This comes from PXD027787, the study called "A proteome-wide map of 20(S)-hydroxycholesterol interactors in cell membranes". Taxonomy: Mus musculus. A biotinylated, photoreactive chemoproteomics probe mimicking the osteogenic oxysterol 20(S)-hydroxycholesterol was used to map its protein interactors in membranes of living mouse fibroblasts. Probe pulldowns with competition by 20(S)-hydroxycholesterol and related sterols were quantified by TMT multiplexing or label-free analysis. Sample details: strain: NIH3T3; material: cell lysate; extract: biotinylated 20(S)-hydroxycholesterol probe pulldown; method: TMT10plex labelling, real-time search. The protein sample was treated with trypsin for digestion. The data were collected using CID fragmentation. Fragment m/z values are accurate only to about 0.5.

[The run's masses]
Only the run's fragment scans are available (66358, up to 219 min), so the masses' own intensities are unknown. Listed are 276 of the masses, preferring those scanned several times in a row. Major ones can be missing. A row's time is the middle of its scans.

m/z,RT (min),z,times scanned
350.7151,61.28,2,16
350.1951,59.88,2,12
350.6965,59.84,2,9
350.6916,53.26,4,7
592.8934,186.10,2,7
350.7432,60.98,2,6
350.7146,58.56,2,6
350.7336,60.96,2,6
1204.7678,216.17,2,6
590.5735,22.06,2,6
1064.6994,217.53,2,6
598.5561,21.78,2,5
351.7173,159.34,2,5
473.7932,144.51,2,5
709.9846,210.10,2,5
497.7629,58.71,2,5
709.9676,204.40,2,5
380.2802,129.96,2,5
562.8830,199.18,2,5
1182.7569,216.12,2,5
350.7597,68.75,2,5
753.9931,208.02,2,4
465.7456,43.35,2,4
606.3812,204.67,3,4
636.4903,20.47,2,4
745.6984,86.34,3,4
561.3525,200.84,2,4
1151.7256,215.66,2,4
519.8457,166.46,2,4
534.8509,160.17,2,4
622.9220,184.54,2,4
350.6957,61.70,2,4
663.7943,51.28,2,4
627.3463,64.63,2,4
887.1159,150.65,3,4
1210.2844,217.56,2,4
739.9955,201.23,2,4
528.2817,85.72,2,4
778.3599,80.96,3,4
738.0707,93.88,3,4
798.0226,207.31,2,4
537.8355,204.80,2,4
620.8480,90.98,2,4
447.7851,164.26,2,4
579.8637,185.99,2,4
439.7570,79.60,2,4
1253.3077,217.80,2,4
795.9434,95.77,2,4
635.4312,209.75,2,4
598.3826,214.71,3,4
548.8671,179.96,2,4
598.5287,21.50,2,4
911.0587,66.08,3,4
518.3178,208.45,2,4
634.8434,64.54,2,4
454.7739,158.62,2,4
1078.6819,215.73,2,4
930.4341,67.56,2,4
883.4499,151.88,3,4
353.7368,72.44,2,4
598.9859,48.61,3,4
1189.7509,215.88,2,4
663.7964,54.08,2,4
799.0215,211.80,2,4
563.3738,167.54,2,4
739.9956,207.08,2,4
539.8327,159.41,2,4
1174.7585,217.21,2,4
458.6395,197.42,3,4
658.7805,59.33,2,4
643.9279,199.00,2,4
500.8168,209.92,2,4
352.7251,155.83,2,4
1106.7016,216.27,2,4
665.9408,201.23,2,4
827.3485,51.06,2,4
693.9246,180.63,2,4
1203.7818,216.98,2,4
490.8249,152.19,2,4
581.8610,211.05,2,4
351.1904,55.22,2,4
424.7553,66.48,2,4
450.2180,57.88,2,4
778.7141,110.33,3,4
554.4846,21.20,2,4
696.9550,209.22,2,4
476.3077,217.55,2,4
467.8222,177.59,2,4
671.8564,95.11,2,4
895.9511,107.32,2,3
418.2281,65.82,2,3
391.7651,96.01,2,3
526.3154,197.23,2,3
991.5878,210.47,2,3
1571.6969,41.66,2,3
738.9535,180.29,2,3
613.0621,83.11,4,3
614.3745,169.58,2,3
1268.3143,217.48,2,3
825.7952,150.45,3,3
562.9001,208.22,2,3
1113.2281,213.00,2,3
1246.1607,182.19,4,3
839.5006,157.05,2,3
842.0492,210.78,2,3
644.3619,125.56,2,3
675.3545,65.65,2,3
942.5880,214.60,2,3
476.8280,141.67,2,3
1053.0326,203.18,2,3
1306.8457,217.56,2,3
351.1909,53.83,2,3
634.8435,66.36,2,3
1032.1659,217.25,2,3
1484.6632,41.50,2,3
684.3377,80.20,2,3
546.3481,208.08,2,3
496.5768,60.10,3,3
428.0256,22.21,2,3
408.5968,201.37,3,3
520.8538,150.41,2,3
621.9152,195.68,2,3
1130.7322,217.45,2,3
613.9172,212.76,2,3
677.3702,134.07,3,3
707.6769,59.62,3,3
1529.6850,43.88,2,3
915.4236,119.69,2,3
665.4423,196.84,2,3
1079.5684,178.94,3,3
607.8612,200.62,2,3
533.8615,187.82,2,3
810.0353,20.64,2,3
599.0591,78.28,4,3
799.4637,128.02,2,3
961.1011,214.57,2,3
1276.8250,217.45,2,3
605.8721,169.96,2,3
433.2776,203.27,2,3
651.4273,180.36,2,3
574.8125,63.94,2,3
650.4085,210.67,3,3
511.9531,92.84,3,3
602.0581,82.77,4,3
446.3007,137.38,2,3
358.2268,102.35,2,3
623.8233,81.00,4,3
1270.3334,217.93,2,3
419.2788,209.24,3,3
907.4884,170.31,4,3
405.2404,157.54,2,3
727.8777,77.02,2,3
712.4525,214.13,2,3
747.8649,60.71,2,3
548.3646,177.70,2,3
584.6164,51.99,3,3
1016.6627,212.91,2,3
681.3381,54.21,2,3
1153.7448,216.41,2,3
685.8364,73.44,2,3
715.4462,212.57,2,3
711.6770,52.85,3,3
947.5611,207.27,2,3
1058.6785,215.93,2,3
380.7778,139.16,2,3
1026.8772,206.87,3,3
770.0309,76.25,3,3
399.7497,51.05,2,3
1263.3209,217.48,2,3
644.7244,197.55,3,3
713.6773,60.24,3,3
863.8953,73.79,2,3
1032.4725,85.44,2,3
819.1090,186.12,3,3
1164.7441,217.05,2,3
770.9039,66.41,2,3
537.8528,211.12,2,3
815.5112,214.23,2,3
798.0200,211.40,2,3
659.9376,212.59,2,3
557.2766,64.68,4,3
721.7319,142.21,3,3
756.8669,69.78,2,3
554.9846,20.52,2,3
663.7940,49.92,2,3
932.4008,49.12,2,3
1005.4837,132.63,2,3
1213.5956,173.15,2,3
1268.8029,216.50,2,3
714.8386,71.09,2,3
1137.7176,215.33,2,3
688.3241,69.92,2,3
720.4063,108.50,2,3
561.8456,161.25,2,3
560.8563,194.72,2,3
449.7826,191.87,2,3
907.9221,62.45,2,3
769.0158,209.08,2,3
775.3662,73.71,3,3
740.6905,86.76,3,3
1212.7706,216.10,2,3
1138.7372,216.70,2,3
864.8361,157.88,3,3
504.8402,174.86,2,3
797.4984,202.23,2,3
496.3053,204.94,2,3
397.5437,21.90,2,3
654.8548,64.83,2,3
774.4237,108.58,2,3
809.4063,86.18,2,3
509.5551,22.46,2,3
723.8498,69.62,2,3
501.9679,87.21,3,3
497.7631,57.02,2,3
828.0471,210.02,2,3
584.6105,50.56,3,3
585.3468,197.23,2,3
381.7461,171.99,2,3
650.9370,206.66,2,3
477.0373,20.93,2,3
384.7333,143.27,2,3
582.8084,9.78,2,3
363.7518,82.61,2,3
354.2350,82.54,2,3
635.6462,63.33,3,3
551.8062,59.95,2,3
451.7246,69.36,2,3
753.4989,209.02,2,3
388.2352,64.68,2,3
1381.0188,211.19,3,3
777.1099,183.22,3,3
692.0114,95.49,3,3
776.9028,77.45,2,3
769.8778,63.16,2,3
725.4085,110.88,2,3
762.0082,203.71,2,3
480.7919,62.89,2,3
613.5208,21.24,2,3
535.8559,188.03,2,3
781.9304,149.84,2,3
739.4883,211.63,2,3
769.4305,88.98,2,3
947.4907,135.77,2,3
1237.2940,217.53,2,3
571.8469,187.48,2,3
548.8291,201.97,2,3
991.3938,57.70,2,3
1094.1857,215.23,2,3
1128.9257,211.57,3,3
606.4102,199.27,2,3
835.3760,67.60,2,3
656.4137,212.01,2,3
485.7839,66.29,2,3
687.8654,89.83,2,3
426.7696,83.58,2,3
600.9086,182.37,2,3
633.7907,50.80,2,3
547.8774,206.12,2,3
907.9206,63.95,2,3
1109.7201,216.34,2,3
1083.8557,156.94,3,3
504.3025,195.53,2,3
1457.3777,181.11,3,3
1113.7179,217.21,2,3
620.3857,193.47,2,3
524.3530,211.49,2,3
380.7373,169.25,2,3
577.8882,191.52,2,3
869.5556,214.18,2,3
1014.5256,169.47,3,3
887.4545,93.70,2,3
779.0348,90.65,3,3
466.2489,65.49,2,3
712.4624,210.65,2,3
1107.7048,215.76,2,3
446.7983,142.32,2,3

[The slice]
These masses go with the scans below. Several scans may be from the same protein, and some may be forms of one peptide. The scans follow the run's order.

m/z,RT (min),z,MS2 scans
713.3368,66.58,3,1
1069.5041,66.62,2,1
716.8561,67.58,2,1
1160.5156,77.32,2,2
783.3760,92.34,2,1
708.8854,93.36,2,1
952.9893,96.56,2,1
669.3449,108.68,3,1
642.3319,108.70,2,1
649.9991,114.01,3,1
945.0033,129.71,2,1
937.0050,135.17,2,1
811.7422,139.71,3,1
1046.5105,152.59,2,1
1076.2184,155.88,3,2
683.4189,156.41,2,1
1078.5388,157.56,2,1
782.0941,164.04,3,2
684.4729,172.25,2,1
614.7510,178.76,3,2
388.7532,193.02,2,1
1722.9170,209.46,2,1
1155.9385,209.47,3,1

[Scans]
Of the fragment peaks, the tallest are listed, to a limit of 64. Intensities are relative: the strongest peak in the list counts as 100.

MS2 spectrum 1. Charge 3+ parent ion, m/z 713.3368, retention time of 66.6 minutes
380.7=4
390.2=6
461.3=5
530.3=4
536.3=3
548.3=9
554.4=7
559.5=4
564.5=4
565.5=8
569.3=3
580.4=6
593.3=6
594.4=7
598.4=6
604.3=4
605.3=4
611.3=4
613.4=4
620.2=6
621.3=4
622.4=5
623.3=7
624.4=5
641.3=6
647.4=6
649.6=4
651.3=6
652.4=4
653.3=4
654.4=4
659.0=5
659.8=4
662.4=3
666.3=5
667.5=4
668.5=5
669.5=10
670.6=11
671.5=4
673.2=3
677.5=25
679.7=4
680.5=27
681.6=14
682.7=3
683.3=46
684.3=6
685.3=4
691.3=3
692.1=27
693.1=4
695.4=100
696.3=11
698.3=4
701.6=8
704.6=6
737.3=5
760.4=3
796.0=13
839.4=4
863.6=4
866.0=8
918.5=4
Peptide call: (tmt)-C(cam)QEIQNGSESEVSASQR (prob. 0.90)
From: Protein SGT1 homolog (Sugt1, Q9CX34)
Assignments: y_4 (461.3) | y_5 (548.3) | b_4 (760.4) | b_12++ (796.0)

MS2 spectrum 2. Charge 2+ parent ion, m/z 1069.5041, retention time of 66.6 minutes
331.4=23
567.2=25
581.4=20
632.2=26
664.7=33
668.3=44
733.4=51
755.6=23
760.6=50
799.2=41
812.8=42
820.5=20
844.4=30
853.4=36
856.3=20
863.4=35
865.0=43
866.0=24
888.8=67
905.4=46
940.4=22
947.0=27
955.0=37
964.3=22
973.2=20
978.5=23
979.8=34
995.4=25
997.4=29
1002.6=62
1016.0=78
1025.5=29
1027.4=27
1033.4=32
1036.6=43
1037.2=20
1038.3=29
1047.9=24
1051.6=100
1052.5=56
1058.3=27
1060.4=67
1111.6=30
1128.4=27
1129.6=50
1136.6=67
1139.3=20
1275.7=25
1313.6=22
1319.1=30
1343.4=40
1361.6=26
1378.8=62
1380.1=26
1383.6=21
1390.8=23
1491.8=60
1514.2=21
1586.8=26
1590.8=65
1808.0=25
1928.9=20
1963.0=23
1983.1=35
Peptide call: (tmt)-C(cam)QEIQNGSESEVSASQR (prob. 0.90)
From: Protein SGT1 homolog (Sugt1, Q9CX34)
Assignments: y_8 (863.4) | y_11 (1136.6) | y_13 (1378.8) | y_14 (1491.8) | b_4 (760.6) | b_5 (888.8) | b_6 (1002.6) | b_9 (1275.7) | b_12 (1590.8) | precursor-H2O++ (1060.4)

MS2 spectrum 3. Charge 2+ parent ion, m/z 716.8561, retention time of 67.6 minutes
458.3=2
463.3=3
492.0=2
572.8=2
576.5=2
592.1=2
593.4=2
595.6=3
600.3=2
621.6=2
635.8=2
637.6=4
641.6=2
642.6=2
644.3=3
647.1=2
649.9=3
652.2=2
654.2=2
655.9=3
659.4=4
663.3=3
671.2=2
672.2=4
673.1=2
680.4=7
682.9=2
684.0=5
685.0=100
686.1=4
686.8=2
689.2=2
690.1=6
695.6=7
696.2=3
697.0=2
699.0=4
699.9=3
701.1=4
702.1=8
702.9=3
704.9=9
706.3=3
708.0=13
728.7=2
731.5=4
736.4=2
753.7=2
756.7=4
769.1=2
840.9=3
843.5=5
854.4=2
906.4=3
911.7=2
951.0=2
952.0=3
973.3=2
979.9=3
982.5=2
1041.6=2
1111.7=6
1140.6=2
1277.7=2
Peptide call: (tmt)-NNALNPEEM(ox)R (prob. 0.35)
From: Importin subunit alpha-7 (Kpna6, O35345), if the peptide is right
Assignments: b_2 (458.3) | b_7 (982.5) | b_8 (1111.7) | precursor-H2O++ (708.0)

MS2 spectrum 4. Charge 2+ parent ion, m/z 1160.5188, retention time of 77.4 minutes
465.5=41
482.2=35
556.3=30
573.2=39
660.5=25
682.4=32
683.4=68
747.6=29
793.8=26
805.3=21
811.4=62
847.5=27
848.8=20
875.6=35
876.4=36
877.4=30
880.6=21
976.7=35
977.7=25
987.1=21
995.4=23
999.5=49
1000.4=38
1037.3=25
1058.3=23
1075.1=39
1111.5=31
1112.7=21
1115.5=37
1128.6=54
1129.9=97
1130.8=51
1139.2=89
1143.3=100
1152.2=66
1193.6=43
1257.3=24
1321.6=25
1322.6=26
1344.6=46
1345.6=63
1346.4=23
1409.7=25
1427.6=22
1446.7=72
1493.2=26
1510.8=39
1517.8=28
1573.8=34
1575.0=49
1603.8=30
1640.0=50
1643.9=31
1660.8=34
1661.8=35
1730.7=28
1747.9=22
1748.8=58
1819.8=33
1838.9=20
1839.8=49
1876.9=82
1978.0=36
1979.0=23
Peptide call: (tmt)-NTGASSGATSEESTEAEFC(cam)R (prob. 0.99)
From: Stromal interaction molecule 1 (Stim1, P70302)
Assignments: y_3 (482.2) | y_5 (682.4) | y_6 (811.4) | y_8 (999.5) | y_9 (1128.6) | y_11 (1344.6) | y_14 (1573.8) | y_15 (1660.8) | y_16 (1747.9) | b_5 (660.5) | b_6 (747.6) | b_8 (875.6) | b_12 (1321.6) | b_17 (1838.9) | y_12-H2O (1427.6) | y_16-NH3 (1730.7) | a_8 (847.5) | y_8 iso1 (1000.4) | y_15 iso1 (1661.8)

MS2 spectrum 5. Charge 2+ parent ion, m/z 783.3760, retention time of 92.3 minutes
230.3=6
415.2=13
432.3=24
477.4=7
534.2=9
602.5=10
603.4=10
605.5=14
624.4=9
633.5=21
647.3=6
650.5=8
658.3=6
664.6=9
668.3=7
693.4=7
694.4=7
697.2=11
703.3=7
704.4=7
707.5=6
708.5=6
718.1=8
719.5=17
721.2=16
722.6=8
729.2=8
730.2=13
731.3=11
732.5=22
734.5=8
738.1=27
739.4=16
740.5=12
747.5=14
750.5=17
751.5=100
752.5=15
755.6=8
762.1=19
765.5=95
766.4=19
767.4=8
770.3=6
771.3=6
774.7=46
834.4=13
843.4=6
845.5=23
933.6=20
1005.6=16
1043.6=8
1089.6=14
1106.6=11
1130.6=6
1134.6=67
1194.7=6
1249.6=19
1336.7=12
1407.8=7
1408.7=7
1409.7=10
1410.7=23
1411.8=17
Peptide call: (tmt)-SC(cam)GVVLC(cam)EPC(cam)R (prob. 0.99)
From: E3 ubiquitin-protein ligase TRIM32 (Trim32, Q8CH72)
Assignments: y_3 (432.3) | y_5 (721.2) | y_6 (834.4) | y_7 (933.6) | y_9 (1089.6) | y_10 (1249.6) | b_2 (477.4) | b_3 (534.2) | b_4 (633.5) | b_5 (732.5) | b_6 (845.5) | b_7 (1005.6) | b_8 (1134.6) | y_3-NH3 (415.2) | y_5-H2O (703.3) | a_4 (605.5) | a_8 (1106.6) | precursor-H2O++ (774.7)

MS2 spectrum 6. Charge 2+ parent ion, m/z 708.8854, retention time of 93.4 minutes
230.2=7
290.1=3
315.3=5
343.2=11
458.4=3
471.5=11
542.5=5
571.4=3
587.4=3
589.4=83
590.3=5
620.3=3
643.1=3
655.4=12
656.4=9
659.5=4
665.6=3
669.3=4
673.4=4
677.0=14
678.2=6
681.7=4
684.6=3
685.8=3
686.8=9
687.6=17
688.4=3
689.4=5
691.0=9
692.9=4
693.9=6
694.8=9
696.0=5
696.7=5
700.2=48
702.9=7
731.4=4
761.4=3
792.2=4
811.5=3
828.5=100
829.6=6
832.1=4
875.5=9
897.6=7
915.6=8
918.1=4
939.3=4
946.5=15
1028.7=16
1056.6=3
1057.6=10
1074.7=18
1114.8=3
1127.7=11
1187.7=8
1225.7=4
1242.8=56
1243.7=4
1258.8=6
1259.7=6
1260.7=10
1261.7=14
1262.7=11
Peptide call: (tmt)-LQANGDSLVDR (prob. 0.99)
From: Collectin-12 (Colec12, Q8K4Q8)
Assignments: y_2 (290.1) | y_5 (589.4) | y_7 (761.4) | y_8 (875.5) | y_9 (946.5) | y_10 (1074.7) | b_1 (343.2) | b_2 (471.5) | b_3 (542.5) | b_6 (828.5) | b_7 (915.6) | b_8 (1028.7) | b_9 (1127.7) | b_10 (1242.8) | y_5-H2O (571.4) | y_10-H2O (1056.6) | y_10-NH3 (1057.6) | b_6-NH3 (811.5) | b_7-H2O (897.6) | b_10-NH3 (1225.7) | a_1 (315.3) | precursor-H2O++ (700.2) | y_5 iso1 (590.3) | b_6 iso1 (829.6) | b_10 iso1 (1243.7)

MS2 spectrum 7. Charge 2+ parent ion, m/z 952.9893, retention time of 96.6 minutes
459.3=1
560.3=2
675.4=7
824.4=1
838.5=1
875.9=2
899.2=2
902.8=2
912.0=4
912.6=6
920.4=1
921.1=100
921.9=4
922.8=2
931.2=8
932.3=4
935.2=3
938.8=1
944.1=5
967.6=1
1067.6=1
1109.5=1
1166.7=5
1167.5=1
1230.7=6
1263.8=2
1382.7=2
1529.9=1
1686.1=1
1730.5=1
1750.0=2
Peptide call: (tmt)-TQTDYENSLTM(ox)K(tmt) (prob. 0.99)
From: Anoctamin-6 (Ano6, Q6P9J9)
Assignments: y_8 (1230.7) | b_2 (459.3) | b_3 (560.3) | b_4 (675.4) | b_5 (838.5) | b_6 (967.6) | b_10 (1382.7) | b_11 (1529.9) | precursor-H2O++ (944.1)

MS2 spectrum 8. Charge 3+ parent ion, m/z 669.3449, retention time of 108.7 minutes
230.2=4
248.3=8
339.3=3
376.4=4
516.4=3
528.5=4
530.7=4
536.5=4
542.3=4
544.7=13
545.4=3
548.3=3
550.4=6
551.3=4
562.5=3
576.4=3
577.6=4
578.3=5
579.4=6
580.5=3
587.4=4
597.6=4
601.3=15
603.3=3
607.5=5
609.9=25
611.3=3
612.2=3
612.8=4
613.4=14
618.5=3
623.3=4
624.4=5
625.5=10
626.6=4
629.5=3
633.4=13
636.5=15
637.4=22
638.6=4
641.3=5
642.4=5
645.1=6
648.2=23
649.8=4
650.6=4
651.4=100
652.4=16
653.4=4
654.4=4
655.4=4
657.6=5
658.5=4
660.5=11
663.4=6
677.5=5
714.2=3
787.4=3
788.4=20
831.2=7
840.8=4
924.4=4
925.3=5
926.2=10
Peptide call: (tmt)-WEQDYHLQPM(ox)GK(tmt) (prob. 0.99)
From: Anoctamin-6 (Ano6, Q6P9J9)
Assignments: y_1 (376.4) | y_4 (677.5) | y_8++ (609.9) | b_6++ (544.7) | b_7++ (601.3) | y_4-NH3 (660.5) | b_4 or y_5-NH3 (788.4)

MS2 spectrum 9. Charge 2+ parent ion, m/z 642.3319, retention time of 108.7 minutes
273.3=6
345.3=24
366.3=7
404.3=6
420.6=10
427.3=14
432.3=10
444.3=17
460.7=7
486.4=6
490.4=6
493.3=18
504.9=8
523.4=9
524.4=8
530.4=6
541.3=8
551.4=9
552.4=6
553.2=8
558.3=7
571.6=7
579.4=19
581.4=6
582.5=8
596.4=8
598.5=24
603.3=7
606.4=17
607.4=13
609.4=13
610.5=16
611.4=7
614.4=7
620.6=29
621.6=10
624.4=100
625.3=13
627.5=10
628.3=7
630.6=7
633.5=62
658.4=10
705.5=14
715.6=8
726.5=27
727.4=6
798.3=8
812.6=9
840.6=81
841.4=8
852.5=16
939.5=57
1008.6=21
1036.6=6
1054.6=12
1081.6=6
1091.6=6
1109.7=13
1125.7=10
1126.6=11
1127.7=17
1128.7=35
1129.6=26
Peptide call: (tmt)-DSFFNPATR (prob. 0.99)
From: Anoctamin-6 (Ano6, Q6P9J9)
Assignments: y_4 (444.3) | y_5 (558.3) | y_6 (705.5) | y_7 (852.5) | y_8 (939.5) | b_1 (345.3) | b_2 (432.3) | b_3 (579.4) | b_4 (726.5) | b_5 (840.6) | b_7 (1008.6) | b_8 (1109.7) | y_5-NH3 (541.3) | b_8-H2O (1091.6) | a_2 (404.3) | a_3 (551.4) | a_8 (1081.6) | precursor-H2O++ (633.5) | b_4 iso1 (727.4) | b_5 iso1 (841.4)

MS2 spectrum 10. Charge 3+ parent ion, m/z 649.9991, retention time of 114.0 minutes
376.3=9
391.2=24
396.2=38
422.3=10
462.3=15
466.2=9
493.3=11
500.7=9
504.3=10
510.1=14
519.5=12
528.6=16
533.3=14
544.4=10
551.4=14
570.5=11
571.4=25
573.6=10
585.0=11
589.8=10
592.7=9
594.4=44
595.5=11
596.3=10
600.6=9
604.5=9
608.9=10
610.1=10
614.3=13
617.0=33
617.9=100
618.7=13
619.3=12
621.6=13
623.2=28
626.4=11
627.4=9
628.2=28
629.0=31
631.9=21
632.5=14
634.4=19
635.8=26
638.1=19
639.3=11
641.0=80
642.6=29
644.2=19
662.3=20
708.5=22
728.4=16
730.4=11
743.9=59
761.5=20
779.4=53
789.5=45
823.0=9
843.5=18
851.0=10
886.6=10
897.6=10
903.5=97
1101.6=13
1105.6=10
Peptide call: (tmt)-EVGQSLSQEVEAASER (prob. 0.99)
From: Alanine--tRNA ligase, mitochondrial (Aars2, Q14CH7)
Assignments: y_3 (391.2) | y_4 (462.3) | y_5 (533.3) | y_6 (662.3) | y_7 (761.5) | y_9++ (510.1) | y_10 (1105.6) | y_11++ (610.1) | b_5 (730.4) | b_6 (843.5) | b_9++ (594.4) | b_12++ (743.9) | b_13++ (779.4) | b_14++ (823.0) | b_11++ or y_13-H2O++ (708.5)

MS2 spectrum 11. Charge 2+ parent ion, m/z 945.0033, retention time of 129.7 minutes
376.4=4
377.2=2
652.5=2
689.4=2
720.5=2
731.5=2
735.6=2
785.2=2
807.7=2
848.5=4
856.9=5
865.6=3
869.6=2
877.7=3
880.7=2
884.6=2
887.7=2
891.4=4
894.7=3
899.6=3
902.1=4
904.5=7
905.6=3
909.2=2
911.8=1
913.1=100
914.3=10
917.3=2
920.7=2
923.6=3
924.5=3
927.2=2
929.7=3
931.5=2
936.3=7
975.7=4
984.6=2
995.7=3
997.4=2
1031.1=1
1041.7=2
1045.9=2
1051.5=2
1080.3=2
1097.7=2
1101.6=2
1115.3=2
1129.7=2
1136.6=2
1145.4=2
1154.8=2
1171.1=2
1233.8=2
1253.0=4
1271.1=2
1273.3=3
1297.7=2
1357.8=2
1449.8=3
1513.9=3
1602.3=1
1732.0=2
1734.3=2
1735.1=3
Peptide call: (tmt)-SFQQQM(ox)QNYLK(tmt) (prob. 0.90)
From: CD63 antigen (Cd63, P41731)
Assignments: y_1 (376.4) | y_3 (652.5) | y_5 (894.7) | b_4 (720.5) | b_5 (848.5) | b_6 (995.7) | b_10 (1513.9) | y_5-NH3 (877.7) | precursor-H2O++ (936.3)

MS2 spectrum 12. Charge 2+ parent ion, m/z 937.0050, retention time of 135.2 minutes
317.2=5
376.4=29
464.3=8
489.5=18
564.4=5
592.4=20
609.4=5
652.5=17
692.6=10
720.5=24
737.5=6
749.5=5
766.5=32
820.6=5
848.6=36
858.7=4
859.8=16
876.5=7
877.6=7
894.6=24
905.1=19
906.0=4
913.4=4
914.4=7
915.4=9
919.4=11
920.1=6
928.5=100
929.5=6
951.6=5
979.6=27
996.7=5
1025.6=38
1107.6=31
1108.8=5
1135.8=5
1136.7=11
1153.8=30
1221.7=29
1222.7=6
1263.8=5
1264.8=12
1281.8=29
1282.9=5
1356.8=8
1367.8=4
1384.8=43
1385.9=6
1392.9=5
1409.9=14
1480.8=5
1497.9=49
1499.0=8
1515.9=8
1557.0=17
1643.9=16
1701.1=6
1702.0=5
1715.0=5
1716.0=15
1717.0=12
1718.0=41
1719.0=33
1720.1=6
Compared with scan 11, this peptide measures about 16.00 Da lighter. Recurring here: that scan's b_4, b_5, y_1, y_3 and y_5. Shifted by that mass: scan 11's b_6 to 979.6, b_10 to 1497.9.
Peptide call: (tmt)-SFQQQMQNYLK(tmt) (prob. 0.99)
From: CD63 antigen (Cd63, P41731)
Assignments: y_1 (376.4) | y_2 (489.5) | y_3 (652.5) | y_4 (766.5) | y_5 (894.6) | y_6 (1025.6) | y_7 (1153.8) | y_8 (1281.8) | y_9 (1409.9) | y_10 (1557.0) | b_1 (317.2) | b_2 (464.3) | b_3 (592.4) | b_4 (720.5) | b_5 (848.6) | b_6 (979.6) | b_7 (1107.6) | b_8 (1221.7) | b_9 (1384.8) | b_10 (1497.9) | y_4-NH3 (749.5) | y_5-H2O (876.5) | y_5-NH3 (877.6) | y_7-H2O (1135.8) | y_7-NH3 (1136.7) | y_8-H2O (1263.8) | y_8-NH3 (1264.8) | y_9-NH3 (1392.9) | b_9-NH3 (1367.8) | b_10-NH3 (1480.8) | a_3 (564.4) | a_4 (692.6) | a_5 (820.6) | a_6 (951.6) | a_9 (1356.8) | precursor-H2O++ (928.5) | b_7 iso1 (1108.8) | b_8 iso1 (1222.7) | y_8 iso1 (1282.9) | b_9 iso1 (1385.9) | b_10 iso1 (1499.0)

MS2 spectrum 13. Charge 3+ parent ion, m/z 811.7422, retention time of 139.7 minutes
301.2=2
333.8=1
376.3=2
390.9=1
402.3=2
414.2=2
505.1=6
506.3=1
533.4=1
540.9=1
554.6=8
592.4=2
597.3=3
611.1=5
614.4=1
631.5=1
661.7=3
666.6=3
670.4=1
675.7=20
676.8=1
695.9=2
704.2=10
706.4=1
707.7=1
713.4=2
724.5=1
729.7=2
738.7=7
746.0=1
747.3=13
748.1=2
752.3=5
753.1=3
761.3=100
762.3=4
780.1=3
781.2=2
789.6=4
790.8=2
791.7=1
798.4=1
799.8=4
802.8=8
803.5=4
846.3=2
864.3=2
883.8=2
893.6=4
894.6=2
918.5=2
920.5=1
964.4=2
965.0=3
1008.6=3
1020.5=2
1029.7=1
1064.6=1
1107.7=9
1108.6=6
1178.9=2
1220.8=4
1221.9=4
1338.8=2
Peptide call: no confident match

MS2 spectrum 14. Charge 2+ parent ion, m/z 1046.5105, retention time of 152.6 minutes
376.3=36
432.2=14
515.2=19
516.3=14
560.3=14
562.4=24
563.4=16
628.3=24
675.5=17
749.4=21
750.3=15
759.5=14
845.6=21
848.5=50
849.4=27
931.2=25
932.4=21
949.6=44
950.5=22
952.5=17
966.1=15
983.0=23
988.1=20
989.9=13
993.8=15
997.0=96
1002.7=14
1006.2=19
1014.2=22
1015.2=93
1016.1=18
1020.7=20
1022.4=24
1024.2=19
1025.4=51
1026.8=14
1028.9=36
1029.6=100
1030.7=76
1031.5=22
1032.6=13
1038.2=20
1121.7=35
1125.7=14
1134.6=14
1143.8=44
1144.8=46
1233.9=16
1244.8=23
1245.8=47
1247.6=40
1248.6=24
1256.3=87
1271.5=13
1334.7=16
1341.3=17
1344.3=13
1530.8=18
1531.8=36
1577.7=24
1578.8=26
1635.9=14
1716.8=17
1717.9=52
Peptide call: (ac)-M(ox)EISDDVTNPEQLWK(tmt) (prob. 0.99)
From: STEAP1 protein (Steap1, Q9CWR7)
Assignments: y_1 (376.3) | y_2 (562.4) | y_3 (675.5) | y_6 (1029.6) | y_7 (1143.8) | y_8 (1244.8) | b_3 (432.2) | b_6 (749.4) | b_7 (848.5) | b_8 (949.6) | b_13 (1530.8) | b_14 (1716.8) | b_11-H2O (1271.5) | b_7 iso1 (849.4) | b_8 iso1 (950.5) | y_6 iso1 (1030.7)

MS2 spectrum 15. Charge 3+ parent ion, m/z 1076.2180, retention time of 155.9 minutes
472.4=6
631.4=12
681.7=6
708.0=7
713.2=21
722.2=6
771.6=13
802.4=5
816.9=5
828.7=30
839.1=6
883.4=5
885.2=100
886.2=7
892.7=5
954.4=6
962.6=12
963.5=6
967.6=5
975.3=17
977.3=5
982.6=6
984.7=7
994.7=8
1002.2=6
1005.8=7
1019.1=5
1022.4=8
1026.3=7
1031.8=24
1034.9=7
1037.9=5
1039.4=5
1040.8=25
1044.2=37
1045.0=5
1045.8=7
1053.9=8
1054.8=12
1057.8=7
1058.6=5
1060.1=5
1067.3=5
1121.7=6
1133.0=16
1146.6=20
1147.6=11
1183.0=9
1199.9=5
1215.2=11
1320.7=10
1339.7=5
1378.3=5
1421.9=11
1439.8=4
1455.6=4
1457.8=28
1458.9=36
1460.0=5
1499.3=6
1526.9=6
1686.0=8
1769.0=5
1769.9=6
Peptide call: (tmt)-ADHQPLTEASYVN(deam)LPTIALC(cam)NTDSPLR (prob. 0.75); or (tmt)-ADHQ(deam)PLTEASYVNLPTIALC(cam)NTDSPLR (prob. 0.10); or (tmt)-ADHQPLTEASYVNLPTIALC(cam)NTDSPLR with an M+1 precursor (prob. 0.05)
From: Small ribosomal subunit protein uS2 (Rpsa, P14206)
Assignments for the first candidate: y_4 (472.4) | y_7 (802.4) | y_8 (962.6) | y_10 (1146.6) | y_13 (1457.8) | y_15 (1686.0) | y_19++ (1053.9) | b_8 (1121.7) | b_11++ (722.2) | b_12++ (771.6) | b_14++ (885.2) | b_16++ (984.7) | b_17++ (1040.8) | b_19++ (1133.0) | b_22++ (1320.7) | b_23++ (1378.3) | b_24++ (1421.9) | b_26++ (1526.9) | y_13-H2O (1439.8) | b_11-H2O++ (713.2) | y_8 iso1 (963.5) | y_10 iso1 (1147.6)

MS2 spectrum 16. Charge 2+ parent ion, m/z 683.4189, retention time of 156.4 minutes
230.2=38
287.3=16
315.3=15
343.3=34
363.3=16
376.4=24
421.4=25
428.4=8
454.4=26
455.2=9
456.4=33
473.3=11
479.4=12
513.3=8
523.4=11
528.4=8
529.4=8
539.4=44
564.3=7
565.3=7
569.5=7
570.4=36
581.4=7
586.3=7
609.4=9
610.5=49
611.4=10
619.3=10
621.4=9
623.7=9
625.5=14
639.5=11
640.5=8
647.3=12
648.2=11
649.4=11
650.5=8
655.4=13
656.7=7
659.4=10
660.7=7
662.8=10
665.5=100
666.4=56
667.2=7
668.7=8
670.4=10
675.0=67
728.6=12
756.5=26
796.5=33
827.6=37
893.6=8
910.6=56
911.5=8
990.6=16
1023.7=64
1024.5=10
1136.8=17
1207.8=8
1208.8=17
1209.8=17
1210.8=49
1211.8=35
Peptide call: (tmt)-LLNWAYK(tmt) (prob. 0.99)
From: STEAP1 protein (Steap1, Q9CWR7)
Assignments: y_1 (376.4) | y_2 (539.4) | y_3 (610.5) | y_4 (796.5) | y_5 (910.6) | y_6 (1023.7) | b_1 (343.3) | b_2 (456.4) | b_3 (570.4) | b_4 (756.5) | b_5 (827.6) | b_6 (990.6) | y_5-NH3 (893.6) | a_1 (315.3) | a_2 (428.4) | a_4 (728.6) | y_3 iso1 (611.4) | y_5 iso1 (911.5) | y_6 iso1 (1024.5)

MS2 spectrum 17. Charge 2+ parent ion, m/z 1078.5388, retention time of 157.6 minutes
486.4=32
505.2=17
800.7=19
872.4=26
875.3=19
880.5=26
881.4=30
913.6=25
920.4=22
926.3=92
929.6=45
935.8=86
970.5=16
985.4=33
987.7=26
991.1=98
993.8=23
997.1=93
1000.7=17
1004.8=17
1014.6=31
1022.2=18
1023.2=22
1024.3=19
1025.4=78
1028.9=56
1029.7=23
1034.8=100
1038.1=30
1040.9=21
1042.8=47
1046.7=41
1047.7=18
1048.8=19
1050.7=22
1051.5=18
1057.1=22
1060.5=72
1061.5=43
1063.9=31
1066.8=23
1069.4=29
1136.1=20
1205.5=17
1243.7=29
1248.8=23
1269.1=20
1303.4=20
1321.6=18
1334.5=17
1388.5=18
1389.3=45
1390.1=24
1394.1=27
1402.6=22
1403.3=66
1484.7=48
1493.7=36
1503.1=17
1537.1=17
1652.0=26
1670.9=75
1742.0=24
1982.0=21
Peptide call: (tmt)-NAAPC(cam)AVSYLLFDQSDR (prob. 0.90)
From: Cartilage-associated protein (Crtap, Q9CYD3)
Assignments: y_4 (505.2) | y_7 (880.5) | y_8 (993.8) | y_10 (1243.7) | y_14 (1670.9) | y_15 (1742.0) | b_3 (486.4) | b_7 (913.6) | b_8 (1000.7) | b_12 (1537.1) | b_13 (1652.0) | b_16 (1982.0)

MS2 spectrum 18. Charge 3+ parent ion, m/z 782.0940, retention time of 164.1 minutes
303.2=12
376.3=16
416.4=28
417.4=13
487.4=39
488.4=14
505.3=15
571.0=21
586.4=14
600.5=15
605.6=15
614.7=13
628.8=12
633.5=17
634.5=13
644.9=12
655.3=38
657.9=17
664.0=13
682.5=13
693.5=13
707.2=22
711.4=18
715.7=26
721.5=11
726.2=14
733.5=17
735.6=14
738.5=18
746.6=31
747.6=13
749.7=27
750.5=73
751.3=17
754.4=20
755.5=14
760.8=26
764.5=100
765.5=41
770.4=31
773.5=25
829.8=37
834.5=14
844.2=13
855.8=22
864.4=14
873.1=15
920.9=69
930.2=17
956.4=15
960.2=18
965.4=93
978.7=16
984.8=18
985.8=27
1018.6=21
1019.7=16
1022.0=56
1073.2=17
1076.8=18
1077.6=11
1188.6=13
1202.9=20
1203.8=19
Peptide call: (tmt)-NLISNLQQSVDDTSLAIQR (prob. 0.90)
From: Collectin-12 (Colec12, Q8K4Q8)
Assignments: y_2 (303.2) | y_3 (416.4) | y_4 (487.4) | y_5 (600.5) | y_9 (1018.6) | b_9++ (614.7) | b_10++ (664.0) | b_11++ (721.5) | b_13++ (829.8) | b_14++ (873.1) | b_16++ (965.4) | b_17++ (1022.0) | b_5-NH3 (754.4) | b_9-H2O++ (605.6) | b_10-H2O++ (655.3) | b_15-H2O++ (920.9) | b_18-H2O++ (1076.8) | y_4 iso1 (488.4) | y_9 iso1 (1019.7)

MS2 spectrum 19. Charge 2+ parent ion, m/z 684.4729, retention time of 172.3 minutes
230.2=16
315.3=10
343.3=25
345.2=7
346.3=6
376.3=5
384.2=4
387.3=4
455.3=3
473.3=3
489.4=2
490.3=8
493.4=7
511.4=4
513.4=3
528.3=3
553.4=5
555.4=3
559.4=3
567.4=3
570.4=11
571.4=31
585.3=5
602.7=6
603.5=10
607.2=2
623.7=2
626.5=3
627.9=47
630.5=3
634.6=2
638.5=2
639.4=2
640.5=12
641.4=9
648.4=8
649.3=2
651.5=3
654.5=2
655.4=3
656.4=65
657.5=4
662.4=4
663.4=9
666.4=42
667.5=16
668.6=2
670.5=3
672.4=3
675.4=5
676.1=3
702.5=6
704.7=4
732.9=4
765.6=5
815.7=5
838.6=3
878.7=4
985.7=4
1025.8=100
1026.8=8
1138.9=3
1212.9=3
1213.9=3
Peptide call: (tmt)-IPILVINK(tmt) (prob. 0.99)
From: STEAP1 protein (Steap1, Q9CWR7)
Assignments: y_1 (376.3) | y_2 (490.3) | y_3 (603.5) | y_4 (702.5) | y_5 (815.7) | y_7 (1025.8) | y_7++ (513.4) | b_1 (343.3) | b_3 (553.4) | b_4 (666.4) | b_5 (765.6) | b_6 (878.7) | y_2-NH3 (473.3) | a_1 (315.3) | a_4 (638.5) | b_4 iso1 (667.5) | y_7 iso1 (1026.8)

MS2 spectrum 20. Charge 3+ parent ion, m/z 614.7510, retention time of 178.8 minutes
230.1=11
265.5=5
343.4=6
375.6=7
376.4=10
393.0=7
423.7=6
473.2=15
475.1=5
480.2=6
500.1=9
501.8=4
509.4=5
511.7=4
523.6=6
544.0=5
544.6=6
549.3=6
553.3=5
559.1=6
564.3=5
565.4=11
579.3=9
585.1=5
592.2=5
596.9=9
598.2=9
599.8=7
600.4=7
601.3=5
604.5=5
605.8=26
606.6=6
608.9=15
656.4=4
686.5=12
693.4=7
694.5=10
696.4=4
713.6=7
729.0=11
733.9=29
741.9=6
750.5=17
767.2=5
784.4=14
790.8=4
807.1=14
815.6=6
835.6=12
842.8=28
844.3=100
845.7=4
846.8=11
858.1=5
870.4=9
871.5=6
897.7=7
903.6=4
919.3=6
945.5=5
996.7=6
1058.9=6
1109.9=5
Peptide call: (tmt)-LQELALVLK(tmt)K(tmt) (prob. 0.99)
From: Transmembrane protein 120A (Tmem120a, Q8C1E7)
Assignments: y_1 (376.4) | y_3 (846.8) | y_5 (1058.9) | y_6++ (565.4) | y_8++ (686.5) | y_9++ (750.5) | b_1 (343.4) | b_3 (600.4) | b_4 (713.6) | b_5 (784.4) | b_5++ (393.0) | b_6 (897.7) | b_7 (996.7) | b_8 (1109.9) | y_2 or b_9++ (733.9) | precursor-H2O+++ (608.9)

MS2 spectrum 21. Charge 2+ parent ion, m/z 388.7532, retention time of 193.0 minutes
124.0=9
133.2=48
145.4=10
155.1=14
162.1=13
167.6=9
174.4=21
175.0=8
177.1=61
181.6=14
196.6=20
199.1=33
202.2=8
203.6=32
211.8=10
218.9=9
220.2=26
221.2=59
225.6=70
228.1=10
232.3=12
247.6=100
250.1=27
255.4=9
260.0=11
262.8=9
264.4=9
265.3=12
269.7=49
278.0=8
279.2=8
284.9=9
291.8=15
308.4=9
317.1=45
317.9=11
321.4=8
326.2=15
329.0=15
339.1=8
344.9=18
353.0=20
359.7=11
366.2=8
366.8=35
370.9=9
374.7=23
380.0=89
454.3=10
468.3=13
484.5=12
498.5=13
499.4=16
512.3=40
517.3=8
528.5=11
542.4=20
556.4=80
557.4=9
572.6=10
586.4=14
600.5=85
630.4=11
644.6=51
Peptide call: unknown

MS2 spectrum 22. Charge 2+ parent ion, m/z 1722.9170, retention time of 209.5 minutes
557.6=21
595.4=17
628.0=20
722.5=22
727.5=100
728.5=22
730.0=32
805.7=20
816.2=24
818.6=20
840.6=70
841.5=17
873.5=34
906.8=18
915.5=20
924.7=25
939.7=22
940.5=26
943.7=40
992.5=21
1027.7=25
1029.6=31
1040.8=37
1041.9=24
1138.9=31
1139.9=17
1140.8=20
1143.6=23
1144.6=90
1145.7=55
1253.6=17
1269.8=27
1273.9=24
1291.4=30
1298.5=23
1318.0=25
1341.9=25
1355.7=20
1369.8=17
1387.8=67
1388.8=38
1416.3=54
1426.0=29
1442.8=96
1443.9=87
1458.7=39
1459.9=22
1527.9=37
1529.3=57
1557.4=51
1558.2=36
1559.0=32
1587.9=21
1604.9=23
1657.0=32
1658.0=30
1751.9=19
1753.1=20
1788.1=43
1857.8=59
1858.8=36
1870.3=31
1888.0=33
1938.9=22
Peptide call: (tmt)-TGPAATTLSDTAAAESLVDSSEVTVIGFFK(tmt) with an M+1 precursor (prob. 0.99)
From: Protein disulfide-isomerase (P4hb, P09103)
Assignments: y_4 (727.5) | y_5 (840.6) | y_6 (939.7) | y_7 (1040.8) | y_10 (1355.7) | y_11 (1442.8) | y_13 (1657.0) | y_29++ (1557.4) | b_9 (1029.6) | b_10 (1144.6) | b_13 (1387.8) | b_14 (1458.7) | b_15 (1587.9) | b_17 (1788.1) | y_11-NH3 (1426.0) | b_8-H2O (924.7) | b_13-H2O (1369.8) | y_5 iso1 (841.5) | y_7 iso1 (1041.9) | b_10 iso1 (1145.7) | b_13 iso1 (1388.8) | y_11 iso1 (1443.9) | b_14 iso1 (1459.9) | y_13 iso1 (1658.0)

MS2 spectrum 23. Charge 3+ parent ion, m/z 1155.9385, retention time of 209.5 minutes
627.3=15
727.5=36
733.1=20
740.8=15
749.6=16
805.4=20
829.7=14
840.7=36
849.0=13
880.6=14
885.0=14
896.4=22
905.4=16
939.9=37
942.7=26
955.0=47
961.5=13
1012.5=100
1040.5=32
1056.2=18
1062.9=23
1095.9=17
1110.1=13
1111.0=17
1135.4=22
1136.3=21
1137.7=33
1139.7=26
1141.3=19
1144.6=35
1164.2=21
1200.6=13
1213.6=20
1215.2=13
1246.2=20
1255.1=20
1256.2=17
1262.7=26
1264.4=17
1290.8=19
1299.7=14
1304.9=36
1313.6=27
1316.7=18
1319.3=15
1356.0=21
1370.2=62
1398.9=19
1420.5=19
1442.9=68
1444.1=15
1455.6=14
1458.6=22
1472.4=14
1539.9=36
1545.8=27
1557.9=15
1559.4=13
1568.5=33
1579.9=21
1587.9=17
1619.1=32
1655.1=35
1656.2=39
Peptide call: no confident match

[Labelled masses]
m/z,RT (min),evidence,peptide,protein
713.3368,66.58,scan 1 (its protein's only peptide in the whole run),(tmt)-C(cam)QEIQNGSESEVSASQR,Sugt1 (rests on one peptide)
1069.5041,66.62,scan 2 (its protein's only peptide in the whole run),(tmt)-C(cam)QEIQNGSESEVSASQR,Sugt1 (rests on one peptide)
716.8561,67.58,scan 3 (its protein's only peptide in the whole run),(tmt)-NNALNPEEM(ox)R (only a guess),"Kpna6, if the peptide is right (rests on one peptide)"
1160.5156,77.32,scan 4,(tmt)-NTGASSGATSEESTEAEFC(cam)R,Stim1
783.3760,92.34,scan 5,(tmt)-SC(cam)GVVLC(cam)EPC(cam)R,Trim32
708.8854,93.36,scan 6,(tmt)-LQANGDSLVDR,Colec12
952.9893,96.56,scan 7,(tmt)-TQTDYENSLTM(ox)K(tmt),Ano6
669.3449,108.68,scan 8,(tmt)-WEQDYHLQPM(ox)GK(tmt),Ano6
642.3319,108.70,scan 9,(tmt)-DSFFNPATR,Ano6
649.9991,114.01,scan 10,(tmt)-EVGQSLSQEVEAASER,Aars2
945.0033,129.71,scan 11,(tmt)-SFQQQM(ox)QNYLK(tmt),Cd63
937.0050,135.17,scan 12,(tmt)-SFQQQMQNYLK(tmt),Cd63
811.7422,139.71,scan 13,unassigned,-
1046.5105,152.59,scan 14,(ac)-M(ox)EISDDVTNPEQLWK(tmt),Steap1
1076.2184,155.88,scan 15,(tmt)-ADHQPLTEASYVN(deam)LPTIALC(cam)NTDSPLR (modification uncertain),Rpsa
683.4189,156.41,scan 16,(tmt)-LLNWAYK(tmt),Steap1
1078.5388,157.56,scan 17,(tmt)-NAAPC(cam)AVSYLLFDQSDR,Crtap
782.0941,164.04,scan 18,(tmt)-NLISNLQQSVDDTSLAIQR,Colec12
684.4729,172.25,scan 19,(tmt)-IPILVINK(tmt),Steap1
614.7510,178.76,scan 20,(tmt)-LQELALVLK(tmt)K(tmt),Tmem120a
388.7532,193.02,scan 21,unassigned,-
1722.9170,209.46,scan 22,(tmt)-TGPAATTLSDTAAAESLVDSSEVTVIGFFK(tmt) with an M+1 precursor,P4hb
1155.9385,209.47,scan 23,unassigned,-

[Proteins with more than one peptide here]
- Scans 6 and 18: 2 peptides of Collectin-12 (Colec12, Q8K4Q8). These scans cover residues 139-149 and 218-236 of its 742 residues.
- Scans 7, 8 and 9: 3 peptides of Anoctamin-6 (Ano6, Q6P9J9). These scans cover residues 201-209, 543-554 and 650-661 of its 911 residues.
- Scans 14, 16 and 19: 3 peptides of STEAP1 protein (Steap1, Q9CWR7). These scans cover residues 1-15, 109-116 and 192-198 of its 339 residues.